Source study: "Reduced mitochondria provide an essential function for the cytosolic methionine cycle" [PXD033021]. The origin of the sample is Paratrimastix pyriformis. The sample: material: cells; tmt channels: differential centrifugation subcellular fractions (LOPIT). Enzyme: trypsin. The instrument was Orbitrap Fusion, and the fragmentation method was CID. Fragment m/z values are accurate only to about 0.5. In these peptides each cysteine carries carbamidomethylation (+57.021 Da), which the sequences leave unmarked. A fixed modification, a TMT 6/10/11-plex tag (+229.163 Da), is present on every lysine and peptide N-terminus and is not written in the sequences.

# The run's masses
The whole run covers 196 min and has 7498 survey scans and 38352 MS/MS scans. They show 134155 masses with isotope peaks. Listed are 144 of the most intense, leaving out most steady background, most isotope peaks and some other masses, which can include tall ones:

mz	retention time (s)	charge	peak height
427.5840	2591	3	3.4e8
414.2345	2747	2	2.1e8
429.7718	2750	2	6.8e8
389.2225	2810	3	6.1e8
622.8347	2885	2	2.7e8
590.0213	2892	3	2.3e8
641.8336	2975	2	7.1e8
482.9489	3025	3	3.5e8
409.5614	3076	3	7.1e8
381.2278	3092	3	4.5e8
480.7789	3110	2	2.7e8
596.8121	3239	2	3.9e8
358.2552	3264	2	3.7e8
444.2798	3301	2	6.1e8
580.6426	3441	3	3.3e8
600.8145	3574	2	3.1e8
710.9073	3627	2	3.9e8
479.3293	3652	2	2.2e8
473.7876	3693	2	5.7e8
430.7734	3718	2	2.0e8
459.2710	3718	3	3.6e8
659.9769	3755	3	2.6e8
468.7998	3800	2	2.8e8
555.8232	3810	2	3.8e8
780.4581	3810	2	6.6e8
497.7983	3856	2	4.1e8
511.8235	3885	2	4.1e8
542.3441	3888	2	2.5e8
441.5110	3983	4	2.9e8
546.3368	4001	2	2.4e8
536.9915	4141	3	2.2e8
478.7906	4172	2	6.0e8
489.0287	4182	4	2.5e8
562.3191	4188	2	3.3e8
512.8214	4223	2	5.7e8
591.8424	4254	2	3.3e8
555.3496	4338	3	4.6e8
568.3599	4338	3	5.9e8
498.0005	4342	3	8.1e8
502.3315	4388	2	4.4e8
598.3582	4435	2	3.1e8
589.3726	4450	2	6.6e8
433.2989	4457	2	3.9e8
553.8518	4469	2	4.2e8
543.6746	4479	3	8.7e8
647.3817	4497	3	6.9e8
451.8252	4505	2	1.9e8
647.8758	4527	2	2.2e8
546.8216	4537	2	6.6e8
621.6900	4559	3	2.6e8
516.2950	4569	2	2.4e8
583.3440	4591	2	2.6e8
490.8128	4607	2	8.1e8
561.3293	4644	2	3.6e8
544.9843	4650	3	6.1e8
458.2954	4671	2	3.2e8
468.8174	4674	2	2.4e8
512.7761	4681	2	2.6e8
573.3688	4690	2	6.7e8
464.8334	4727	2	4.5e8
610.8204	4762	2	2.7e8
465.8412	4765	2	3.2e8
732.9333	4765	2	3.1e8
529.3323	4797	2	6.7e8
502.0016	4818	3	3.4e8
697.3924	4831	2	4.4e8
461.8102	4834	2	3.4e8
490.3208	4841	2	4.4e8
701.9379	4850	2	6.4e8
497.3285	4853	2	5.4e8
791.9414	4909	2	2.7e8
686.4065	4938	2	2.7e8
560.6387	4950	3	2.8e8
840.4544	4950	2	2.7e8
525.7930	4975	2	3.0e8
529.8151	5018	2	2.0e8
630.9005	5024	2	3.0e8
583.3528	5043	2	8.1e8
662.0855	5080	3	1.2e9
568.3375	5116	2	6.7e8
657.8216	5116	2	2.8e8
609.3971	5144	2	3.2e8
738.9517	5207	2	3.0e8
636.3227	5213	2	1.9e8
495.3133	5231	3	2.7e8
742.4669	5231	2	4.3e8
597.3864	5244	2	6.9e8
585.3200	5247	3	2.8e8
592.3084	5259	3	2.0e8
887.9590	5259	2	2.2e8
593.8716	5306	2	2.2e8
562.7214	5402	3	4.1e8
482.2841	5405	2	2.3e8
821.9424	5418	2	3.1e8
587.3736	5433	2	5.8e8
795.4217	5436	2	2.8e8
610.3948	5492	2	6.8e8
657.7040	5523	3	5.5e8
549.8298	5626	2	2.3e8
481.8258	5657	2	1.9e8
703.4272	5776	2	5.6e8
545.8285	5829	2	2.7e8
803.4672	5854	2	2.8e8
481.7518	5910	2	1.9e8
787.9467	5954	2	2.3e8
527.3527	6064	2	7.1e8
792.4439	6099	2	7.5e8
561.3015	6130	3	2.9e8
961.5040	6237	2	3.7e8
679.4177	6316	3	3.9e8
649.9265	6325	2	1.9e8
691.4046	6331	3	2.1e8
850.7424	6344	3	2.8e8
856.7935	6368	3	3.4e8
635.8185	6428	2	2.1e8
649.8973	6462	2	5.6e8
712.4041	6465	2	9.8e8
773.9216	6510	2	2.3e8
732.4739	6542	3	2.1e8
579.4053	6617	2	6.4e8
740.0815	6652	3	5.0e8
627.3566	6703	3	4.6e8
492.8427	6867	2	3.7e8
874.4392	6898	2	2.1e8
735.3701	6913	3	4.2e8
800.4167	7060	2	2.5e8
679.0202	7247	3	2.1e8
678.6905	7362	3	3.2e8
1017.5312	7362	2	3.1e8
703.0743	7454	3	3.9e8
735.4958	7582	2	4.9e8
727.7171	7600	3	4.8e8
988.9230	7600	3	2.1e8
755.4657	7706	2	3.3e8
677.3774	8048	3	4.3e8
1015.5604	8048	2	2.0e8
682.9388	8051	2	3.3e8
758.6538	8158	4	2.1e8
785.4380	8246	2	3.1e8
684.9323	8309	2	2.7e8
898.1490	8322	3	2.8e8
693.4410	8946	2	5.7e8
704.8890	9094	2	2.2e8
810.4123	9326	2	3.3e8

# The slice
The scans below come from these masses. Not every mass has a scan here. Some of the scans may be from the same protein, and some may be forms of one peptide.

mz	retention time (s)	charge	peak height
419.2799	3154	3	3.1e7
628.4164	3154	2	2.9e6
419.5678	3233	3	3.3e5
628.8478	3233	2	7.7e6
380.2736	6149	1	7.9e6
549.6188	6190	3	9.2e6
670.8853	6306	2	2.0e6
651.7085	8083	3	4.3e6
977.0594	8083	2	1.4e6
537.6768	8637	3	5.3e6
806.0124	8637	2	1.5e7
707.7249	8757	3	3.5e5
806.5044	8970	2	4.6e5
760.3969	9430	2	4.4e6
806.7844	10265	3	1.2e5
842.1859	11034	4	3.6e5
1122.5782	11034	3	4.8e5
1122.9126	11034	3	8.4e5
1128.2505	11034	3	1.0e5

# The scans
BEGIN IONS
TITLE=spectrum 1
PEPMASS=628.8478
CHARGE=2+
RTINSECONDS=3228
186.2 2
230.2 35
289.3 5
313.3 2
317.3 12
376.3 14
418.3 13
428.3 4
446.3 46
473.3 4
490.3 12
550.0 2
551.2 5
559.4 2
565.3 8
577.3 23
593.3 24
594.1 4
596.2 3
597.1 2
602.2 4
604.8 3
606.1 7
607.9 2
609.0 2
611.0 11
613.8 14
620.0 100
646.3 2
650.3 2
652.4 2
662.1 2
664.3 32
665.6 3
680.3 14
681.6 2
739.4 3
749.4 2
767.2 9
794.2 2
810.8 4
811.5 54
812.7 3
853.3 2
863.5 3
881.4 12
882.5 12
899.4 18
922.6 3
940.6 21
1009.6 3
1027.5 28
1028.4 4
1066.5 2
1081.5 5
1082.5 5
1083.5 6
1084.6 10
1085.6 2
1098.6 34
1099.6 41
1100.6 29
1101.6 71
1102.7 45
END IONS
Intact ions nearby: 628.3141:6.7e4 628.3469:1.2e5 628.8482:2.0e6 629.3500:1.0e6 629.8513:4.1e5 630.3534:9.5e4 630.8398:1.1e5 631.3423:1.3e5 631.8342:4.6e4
Identified fragments: 376.3 [y1]; 490.3 [y2]; 577.3 [y3]; 664.3 [y4]; 811.5 [y5]; 940.6 [y6]; 317.3 [b1]; 446.3 [b2]; 593.3 [b3]; 680.3 [b4]; 767.2 [b5]; 881.4 [b6]; 473.3 [y2-NH3]; 922.6 [y6-H2O]; 428.3 [b2-H2O]; 749.4 [b5-H2O]; 863.5 [b6-H2O]; 289.3 [a1]; 418.3 [a2]; 565.3 [a3]; 739.4 [a5]; 620.0 [parent-H2O^2]; 594.1 [b3 isotope]
Proposed sequence: SEFSSNK
ID confidence: 99%
From: Clathrin heavy chain (PAPYR_10260, A0ABQ8U846)

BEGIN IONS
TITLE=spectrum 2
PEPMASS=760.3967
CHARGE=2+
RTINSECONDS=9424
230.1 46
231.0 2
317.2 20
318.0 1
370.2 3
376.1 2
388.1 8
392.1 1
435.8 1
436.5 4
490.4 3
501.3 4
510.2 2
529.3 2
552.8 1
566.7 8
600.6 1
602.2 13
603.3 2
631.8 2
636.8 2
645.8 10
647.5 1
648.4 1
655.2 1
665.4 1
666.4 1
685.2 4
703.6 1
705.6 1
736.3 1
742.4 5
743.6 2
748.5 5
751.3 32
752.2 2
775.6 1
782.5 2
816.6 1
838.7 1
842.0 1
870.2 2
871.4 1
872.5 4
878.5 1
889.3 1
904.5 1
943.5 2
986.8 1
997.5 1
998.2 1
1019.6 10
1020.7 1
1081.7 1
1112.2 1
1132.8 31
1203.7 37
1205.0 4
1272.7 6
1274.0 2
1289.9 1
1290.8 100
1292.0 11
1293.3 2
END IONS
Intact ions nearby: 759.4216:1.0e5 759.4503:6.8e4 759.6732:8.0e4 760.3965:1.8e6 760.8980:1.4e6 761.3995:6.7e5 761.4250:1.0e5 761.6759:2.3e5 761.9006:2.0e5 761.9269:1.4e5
Identified fragments: 230.1 [y2]; 317.2 [y3]; 388.1 [y4]; 501.3 [y5]; 872.5 [b6]; 1019.6 [b7]; 1132.8 [b8]; 1203.7 [b9]; 1290.8 [b10]; 370.2 [y4-H2O]; 1272.7 [b10-H2O]; 751.3 [parent-H2O^2]; 1020.7 [b7 isotope]
Proposed sequence: LADLDDFIASPN
ID confidence: 99%
From: Clathrin heavy chain (PAPYR_10260, A0ABQ8U846)

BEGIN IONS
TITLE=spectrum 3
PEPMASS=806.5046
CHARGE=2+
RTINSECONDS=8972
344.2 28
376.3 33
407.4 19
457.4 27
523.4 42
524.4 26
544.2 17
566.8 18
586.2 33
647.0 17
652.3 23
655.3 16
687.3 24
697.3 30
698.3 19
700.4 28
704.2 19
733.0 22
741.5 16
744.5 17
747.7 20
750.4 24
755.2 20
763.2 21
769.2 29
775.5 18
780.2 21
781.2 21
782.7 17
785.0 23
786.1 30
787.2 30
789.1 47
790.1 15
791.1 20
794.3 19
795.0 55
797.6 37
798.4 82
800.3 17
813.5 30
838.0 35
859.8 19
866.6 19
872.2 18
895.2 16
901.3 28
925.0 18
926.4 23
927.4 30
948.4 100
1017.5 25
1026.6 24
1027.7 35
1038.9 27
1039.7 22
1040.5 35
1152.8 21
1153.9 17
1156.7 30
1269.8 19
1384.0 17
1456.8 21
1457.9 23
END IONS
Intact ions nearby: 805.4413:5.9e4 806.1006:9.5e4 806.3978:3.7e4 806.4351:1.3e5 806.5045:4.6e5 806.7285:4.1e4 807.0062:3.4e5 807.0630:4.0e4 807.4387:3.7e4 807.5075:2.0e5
Identified fragments: 1026.6 [y9]; 344.2 [b1]; 586.2 [b3]; 700.4 [b4]; 813.5 [b5]; 926.4 [b6]; 1152.8 [b8]; 797.6 [parent-H2O^2]; 798.4 [parent-NH3^2]; 1153.9 [b8 isotope]
Proposed sequence: NLQ[Deamidated]NLLIITAIR
ID confidence: 65%
Could also be: NLQN[Deamidated]LLIITAIR [5%]
From: Clathrin heavy chain (PAPYR_10260, A0ABQ8U846), if the peptide is right

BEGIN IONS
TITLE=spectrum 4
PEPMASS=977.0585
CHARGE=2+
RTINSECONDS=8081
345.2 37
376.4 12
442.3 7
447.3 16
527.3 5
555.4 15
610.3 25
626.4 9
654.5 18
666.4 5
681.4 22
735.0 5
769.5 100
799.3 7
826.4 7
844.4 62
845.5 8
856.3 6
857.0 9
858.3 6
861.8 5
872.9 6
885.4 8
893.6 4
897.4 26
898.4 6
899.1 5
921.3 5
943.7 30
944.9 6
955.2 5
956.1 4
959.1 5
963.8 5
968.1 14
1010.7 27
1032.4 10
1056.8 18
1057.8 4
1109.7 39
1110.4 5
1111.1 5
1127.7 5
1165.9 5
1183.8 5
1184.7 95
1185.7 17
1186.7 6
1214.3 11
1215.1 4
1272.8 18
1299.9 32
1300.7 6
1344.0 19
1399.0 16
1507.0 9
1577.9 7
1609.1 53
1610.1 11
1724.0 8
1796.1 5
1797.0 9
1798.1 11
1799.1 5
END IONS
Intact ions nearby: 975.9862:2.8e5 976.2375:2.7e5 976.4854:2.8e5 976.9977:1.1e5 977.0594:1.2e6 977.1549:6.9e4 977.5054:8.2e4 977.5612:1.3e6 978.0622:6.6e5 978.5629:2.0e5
Identified fragments: 376.4 [y1]; 447.3 [y2]; 610.3 [y3]; 681.4 [y4]; 844.4 [y5]; 943.7 [y6]; 1056.8 [y7]; 1127.7 [y8]; 1184.7 [y9]; 1299.9 [y10]; 1399.0 [y11]; 1609.1 [y13]; 345.2 [b1]; 442.3 [b2]; 555.4 [b3]; 654.5 [b4]; 769.5 [b5]; 897.4 [b7]; 1010.7 [b8]; 1109.7 [b9]; 1272.8 [b10]; 1344.0 [b11]; 1507.0 [b12]; 1577.9 [b13]; 527.3 [a3]; 626.4 [a4]; 968.1 [parent-H2O^2]; 845.5 [y5 isotope]; 898.4 [b7 isotope]; 1057.8 [y7 isotope]; 1185.7 [y9 isotope]; 1300.7 [y10 isotope]; 1610.1 [y13 isotope]
Proposed sequence: DPIVDGALVYAYAK
ID confidence: 99%
From: Clathrin heavy chain (PAPYR_10260, A0ABQ8U846)

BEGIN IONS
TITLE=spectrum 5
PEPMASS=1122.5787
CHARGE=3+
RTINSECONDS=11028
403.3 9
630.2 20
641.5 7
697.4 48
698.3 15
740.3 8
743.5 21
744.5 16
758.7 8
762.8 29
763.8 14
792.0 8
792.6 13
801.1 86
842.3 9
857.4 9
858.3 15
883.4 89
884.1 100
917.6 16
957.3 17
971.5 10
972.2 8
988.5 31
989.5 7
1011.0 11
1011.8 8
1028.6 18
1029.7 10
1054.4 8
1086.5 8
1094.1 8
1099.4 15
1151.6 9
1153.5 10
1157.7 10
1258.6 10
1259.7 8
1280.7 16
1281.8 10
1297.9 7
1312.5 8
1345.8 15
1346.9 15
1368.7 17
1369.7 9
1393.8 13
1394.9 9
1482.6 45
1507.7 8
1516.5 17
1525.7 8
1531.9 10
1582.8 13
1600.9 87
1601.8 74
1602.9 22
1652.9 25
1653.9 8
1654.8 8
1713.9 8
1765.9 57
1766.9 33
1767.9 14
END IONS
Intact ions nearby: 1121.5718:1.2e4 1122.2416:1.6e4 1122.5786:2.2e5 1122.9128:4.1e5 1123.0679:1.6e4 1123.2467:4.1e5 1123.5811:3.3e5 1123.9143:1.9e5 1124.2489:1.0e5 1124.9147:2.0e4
Identified fragments: 403.3 [y3]; 743.5 [y6]; 1028.6 [y9]; 1157.7 [y10]; 1258.6 [y11]; 1345.8 [y12]; 1600.9 [y15]; 801.1 [y15^2]; 1713.9 [y16]; 857.4 [y16^2]; 917.6 [b7]; 988.5 [b8]; 1151.6 [b9]; 1280.7 [b10]; 1393.8 [b11]; 697.4 [b11^2]; 1652.9 [b13]; 1765.9 [b14]; 883.4 [b14^2]; 1011.0 [b17^2]; 1054.4 [b18^2]; 1312.5 [b23^2]; 1368.7 [b24^2]; 1482.6 [b26^2]; 1531.9 [b27^2]; 792.0 [y15-H2O^2]; 989.5 [b8 isotope]; 1029.7 [y9 isotope]; 1259.7 [y11 isotope]; 1346.9 [y12 isotope]; 1394.9 [b11 isotope]; 1601.8 [y15 isotope]; 1653.9 [b13 isotope]; 1766.9 [b14 isotope]
Proposed sequence: LADSMGIAYELMQLPGTSTEADVIQVVER
ID confidence: 99%
From: Bifunctional protein FolD (PAPYR_2026, A0ABQ8UQM9)

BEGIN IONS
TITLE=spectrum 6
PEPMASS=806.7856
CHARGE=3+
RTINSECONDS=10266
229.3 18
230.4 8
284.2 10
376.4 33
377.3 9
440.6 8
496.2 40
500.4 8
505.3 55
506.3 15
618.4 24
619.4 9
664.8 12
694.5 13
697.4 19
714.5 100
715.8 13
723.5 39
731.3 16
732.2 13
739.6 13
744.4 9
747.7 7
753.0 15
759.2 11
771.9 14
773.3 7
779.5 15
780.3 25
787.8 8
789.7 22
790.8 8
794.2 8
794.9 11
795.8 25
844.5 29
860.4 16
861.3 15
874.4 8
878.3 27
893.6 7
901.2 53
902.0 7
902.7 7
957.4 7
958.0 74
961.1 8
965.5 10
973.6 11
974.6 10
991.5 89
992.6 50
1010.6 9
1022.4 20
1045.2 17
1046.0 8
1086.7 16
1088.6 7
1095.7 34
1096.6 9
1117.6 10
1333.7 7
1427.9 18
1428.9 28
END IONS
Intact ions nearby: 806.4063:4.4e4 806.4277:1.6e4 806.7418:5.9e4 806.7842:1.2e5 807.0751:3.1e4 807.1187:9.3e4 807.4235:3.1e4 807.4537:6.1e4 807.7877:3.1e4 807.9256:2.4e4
Identified fragments: 376.4 [y1]; 505.3 [y2]; 618.4 [y3]; 731.3 [y4]; 973.6 [y6]; 1086.7 [y7]; 1427.9 [y10]; 878.3 [b6]; 991.5 [b7]; 496.2 [b7^2]; 1088.6 [b8]; 723.5 [b11^2]; 780.3 [b12^2]; 844.5 [b13^2]; 901.2 [b14^2]; 957.4 [b15^2]; 1022.4 [b16^2]; 714.5 [y10^2 or b11-H2O^2]; 860.4 [y5 or b6-H2O]; 377.3 [y1 isotope]; 506.3 [y2 isotope]; 619.4 [y3 isotope]; 992.6 [b7 isotope]
Proposed sequence: AFMNANLPN[Deamidated]ELIELLEK
ID confidence: 95%
From: Clathrin heavy chain (PAPYR_10260, A0ABQ8U846)

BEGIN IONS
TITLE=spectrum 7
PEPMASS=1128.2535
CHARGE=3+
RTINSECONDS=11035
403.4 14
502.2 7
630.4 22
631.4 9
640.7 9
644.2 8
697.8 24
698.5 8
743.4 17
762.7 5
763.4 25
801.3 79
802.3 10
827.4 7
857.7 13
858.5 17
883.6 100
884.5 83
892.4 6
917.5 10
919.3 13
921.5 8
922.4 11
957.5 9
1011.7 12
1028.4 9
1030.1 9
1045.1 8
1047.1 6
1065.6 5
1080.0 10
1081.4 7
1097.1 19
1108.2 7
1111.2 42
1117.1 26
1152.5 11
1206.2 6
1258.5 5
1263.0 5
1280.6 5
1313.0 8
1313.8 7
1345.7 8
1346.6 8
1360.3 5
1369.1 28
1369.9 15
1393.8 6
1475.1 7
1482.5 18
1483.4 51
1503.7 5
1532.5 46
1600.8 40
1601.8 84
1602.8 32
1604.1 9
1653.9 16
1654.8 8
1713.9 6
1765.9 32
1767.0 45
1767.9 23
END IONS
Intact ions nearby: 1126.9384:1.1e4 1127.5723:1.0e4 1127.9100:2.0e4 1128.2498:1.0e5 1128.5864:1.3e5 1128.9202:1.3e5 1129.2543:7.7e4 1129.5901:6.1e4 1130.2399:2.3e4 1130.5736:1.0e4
Identified fragments: 403.4 [y3]; 502.2 [y4]; 630.4 [y5]; 743.4 [y6]; 957.5 [y8]; 1028.4 [y9]; 1345.7 [y12]; 1503.7 [y14]; 1600.8 [y15]; 801.3 [y15^2]; 1713.9 [y16]; 857.7 [y16^2]; 921.5 [y17^2]; 917.5 [b7]; 1280.6 [b10]; 1393.8 [b11]; 1604.1 [b28^2]; 1011.7 [y9-NH3]; 631.4 [y5 isotope]; 1346.6 [y12 isotope]
Proposed sequence: LADSMGIAYELM[Oxidation]QLPGTSTEADVIQVVER picked at isotope +1
ID confidence: 85%
From: Bifunctional protein FolD (PAPYR_2026, A0ABQ8UQM9)

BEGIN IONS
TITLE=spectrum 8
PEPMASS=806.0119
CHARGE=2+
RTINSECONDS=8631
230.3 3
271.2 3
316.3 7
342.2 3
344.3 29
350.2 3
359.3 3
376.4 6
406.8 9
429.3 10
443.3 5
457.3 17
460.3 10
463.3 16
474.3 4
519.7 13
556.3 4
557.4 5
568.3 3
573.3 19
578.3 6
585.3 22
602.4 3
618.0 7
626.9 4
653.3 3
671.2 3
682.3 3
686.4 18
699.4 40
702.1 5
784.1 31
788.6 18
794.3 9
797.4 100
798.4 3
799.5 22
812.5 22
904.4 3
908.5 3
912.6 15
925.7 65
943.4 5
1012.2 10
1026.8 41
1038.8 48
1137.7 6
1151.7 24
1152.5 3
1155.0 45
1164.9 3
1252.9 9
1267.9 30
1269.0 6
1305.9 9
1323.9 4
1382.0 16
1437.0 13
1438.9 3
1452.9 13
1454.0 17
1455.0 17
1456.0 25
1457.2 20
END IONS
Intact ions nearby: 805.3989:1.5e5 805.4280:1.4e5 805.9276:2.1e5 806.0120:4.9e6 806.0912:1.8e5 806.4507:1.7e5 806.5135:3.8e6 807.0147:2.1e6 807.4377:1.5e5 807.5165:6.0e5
Identified fragments: 359.3 [y3]; 460.3 [y4]; 573.3 [y5]; 686.4 [y6]; 799.5 [y7]; 912.6 [y8]; 1026.8 [y9]; 1155.0 [y10]; 1267.9 [y11]; 344.3 [b1]; 457.3 [b2]; 585.3 [b3]; 699.4 [b4]; 812.5 [b5]; 925.7 [b6]; 1038.8 [b7]; 1151.7 [b8]; 1252.9 [b9]; 1323.9 [b10]; 1437.0 [b11]; 271.2 [y2-NH3]; 342.2 [y3-NH3]; 443.3 [y4-NH3]; 556.3 [y5-NH3]; 1137.7 [y10-NH3]; 568.3 [b3-NH3]; 682.3 [b4-NH3]; 908.5 [b6-NH3]; 1305.9 [b10-H2O]; 316.3 [a1]; 429.3 [a2]; 557.4 [a3]; 797.4 [parent-H2O^2]; 1269.0 [y11 isotope]
Proposed sequence: NLQNLLIITAIR
ID confidence: 99%
From: Clathrin heavy chain (PAPYR_10260, A0ABQ8U846)

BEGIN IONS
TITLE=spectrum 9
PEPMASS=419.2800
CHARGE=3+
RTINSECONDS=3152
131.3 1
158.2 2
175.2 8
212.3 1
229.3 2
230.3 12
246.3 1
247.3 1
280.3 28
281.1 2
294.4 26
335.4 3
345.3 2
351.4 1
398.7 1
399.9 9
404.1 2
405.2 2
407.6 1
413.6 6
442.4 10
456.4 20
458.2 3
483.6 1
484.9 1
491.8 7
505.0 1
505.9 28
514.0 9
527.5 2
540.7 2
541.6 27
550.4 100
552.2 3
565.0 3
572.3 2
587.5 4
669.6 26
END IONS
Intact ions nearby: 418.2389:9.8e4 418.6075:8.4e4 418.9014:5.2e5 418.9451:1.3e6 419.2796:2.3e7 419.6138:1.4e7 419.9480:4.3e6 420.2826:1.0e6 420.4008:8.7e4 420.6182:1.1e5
Identified fragments: 175.2 [y1]; 345.3 [y3]; 669.6 [y6]; 335.4 [y6^2]; 587.5 [b1]; 294.4 [b1^2]; 399.9 [b3^2]; 456.4 [b4^2]; 505.9 [b5^2]; 541.6 [b6^2]; 158.2 [y1-NH3]; 229.3 [y2-NH3]; 413.6 [parent-H2O^3]
Proposed sequence: KPNIVAR
ID confidence: 99%
From: Clathrin heavy chain (PAPYR_10260, A0ABQ8U846)

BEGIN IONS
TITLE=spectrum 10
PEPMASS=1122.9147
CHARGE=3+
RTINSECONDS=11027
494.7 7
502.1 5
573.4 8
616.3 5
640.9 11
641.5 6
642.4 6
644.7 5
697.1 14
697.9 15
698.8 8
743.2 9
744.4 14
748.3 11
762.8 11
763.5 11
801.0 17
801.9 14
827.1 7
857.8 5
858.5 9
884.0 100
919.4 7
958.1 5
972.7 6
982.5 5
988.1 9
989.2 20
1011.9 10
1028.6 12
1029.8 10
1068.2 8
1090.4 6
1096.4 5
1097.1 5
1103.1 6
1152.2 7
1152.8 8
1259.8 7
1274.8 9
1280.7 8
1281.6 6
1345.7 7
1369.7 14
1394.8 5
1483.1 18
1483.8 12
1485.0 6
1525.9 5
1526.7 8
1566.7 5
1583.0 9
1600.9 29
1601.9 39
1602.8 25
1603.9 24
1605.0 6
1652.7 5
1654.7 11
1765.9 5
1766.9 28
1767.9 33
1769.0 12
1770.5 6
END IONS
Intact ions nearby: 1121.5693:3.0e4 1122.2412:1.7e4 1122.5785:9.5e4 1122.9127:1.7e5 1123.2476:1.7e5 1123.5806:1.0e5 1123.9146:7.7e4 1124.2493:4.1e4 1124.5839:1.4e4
Identified fragments: 502.1 [y4]; 1028.6 [y9]; 1345.7 [y12]; 1600.9 [y15]; 801.0 [y15^2]; 857.8 [y16^2]; 616.3 [b4]; 1280.7 [b10]; 1652.7 [b13]; 1765.9 [b14]
Proposed sequence: LADSMGIAYELMQLPGTSTEADVIQVVER picked at isotope +1
ID confidence: 90%
From: Bifunctional protein FolD (PAPYR_2026, A0ABQ8UQM9)

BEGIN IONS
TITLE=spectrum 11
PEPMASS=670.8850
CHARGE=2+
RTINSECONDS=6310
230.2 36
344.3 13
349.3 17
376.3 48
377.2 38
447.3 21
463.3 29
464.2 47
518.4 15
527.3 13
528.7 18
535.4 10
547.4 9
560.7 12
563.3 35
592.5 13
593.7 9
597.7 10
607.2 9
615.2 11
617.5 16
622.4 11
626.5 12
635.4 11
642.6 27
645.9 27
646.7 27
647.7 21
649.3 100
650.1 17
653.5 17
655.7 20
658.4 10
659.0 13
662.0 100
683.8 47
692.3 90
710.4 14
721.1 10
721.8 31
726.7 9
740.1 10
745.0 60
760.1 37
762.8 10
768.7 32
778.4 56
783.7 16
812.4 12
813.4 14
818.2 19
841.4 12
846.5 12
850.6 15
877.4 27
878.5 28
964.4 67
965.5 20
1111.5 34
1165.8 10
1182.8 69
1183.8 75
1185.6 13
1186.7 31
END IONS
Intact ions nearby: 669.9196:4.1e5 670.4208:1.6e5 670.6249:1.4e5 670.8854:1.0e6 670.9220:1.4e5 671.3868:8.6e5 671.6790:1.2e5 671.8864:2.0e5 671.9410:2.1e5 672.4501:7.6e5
Identified fragments: 376.3 [y1]; 463.3 [y2]; 649.3 [y3]; 778.4 [y4]; 877.4 [y5]; 964.4 [y6]; 464.2 [b2]; 563.3 [b3]; 692.3 [b4]; 878.5 [b5]; 349.3 [a1]; 535.4 [a3]; 662.0 [parent-H2O^2]; 650.1 [y3 isotope]
Proposed sequence: FSVEWSK
ID confidence: 99%
From: Glycoside hydrolase family 1 protein (PAPYR_8493, A0ABQ8UAH9)

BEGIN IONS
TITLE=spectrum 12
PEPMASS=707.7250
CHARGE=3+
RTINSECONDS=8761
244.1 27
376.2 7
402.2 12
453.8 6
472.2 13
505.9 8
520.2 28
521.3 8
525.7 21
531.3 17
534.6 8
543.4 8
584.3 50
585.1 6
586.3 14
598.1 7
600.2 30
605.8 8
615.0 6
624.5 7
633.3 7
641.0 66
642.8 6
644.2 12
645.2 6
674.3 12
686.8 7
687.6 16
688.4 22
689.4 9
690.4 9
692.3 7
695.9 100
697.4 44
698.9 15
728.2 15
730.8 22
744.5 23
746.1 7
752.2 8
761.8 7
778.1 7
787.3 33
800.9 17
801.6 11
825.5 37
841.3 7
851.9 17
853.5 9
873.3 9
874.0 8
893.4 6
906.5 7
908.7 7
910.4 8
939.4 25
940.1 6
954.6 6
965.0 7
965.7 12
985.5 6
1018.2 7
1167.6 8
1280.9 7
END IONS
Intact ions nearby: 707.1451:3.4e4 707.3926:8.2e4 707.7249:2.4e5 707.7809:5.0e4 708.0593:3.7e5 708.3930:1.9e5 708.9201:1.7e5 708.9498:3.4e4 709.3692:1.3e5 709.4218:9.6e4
Identified fragments: 244.1 [y2]; 472.2 [y4]; 600.2 [y5]; 728.2 [y6]; 841.3 [y7]; 954.6 [y8]; 910.4 [b7]; 1167.6 [b10]; 584.3 [b10^2]; 1280.9 [b11]; 641.0 [b11^2]; 697.4 [b12^2]; 825.5 [b14^2]; 874.0 [b15^2]; 939.4 [b16^2]; 893.4 [b7-NH3]; 525.7 [b9-H2O^2]; 688.4 [b12-H2O^2]
Proposed sequence: LNADPAVTGVILQQPMPQ
ID confidence: 90%
From: Bifunctional protein FolD (PAPYR_2026, A0ABQ8UQM9)

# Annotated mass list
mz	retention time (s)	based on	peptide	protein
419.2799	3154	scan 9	KPNIVAR	Clathrin heavy chain (A0ABQ8U846)
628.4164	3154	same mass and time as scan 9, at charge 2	KPNIVAR	Clathrin heavy chain (A0ABQ8U846)
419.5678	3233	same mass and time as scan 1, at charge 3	SEFSSNK	Clathrin heavy chain (A0ABQ8U846)
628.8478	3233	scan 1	SEFSSNK	Clathrin heavy chain (A0ABQ8U846)
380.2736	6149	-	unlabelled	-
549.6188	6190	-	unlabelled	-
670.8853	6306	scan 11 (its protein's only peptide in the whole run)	FSVEWSK	Glycoside hydrolase family 1 protein (A0ABQ8UAH9) (rests on one peptide)
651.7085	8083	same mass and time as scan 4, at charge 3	DPIVDGALVYAYAK	Clathrin heavy chain (A0ABQ8U846)
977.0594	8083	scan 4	DPIVDGALVYAYAK	Clathrin heavy chain (A0ABQ8U846)
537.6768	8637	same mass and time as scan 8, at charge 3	NLQNLLIITAIR	Clathrin heavy chain (A0ABQ8U846)
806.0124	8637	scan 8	NLQNLLIITAIR	Clathrin heavy chain (A0ABQ8U846)
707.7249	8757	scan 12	LNADPAVTGVILQQPMPQ	Bifunctional protein FolD (A0ABQ8UQM9)
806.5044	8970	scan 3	NLQ[Deamidated]NLLIITAIR (uncertain)	Clathrin heavy chain (A0ABQ8U846), if the peptide is right
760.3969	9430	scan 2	LADLDDFIASPN	Clathrin heavy chain (A0ABQ8U846)
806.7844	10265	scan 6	AFMNANLPN[Deamidated]ELIELLEK	Clathrin heavy chain (A0ABQ8U846)
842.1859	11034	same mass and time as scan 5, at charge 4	LADSMGIAYELMQLPGTSTEADVIQVVER	Bifunctional protein FolD (A0ABQ8UQM9)
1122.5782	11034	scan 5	LADSMGIAYELMQLPGTSTEADVIQVVER	Bifunctional protein FolD (A0ABQ8UQM9)
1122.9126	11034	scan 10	LADSMGIAYELMQLPGTSTEADVIQVVER picked at isotope +1	Bifunctional protein FolD (A0ABQ8UQM9)
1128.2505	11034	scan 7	LADSMGIAYELM[Oxidation]QLPGTSTEADVIQVVER picked at isotope +1	Bifunctional protein FolD (A0ABQ8UQM9)

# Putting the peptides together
- Scans 1, 2, 4, 6, 8 and 9: 6 peptides of Clathrin heavy chain (PAPYR_10260, A0ABQ8U846). These scans cover residues 988-1004, 1010-1028, 1174-1187, 1191-1202 and 1348-1354 of its 1696 residues. Scan 3 may belong here too.
- Scans 5, 7, 10 and 12: 2 peptides of Bifunctional protein FolD (PAPYR_2026, A0ABQ8UQM9). These scans cover residues 71-117 of its 300 residues.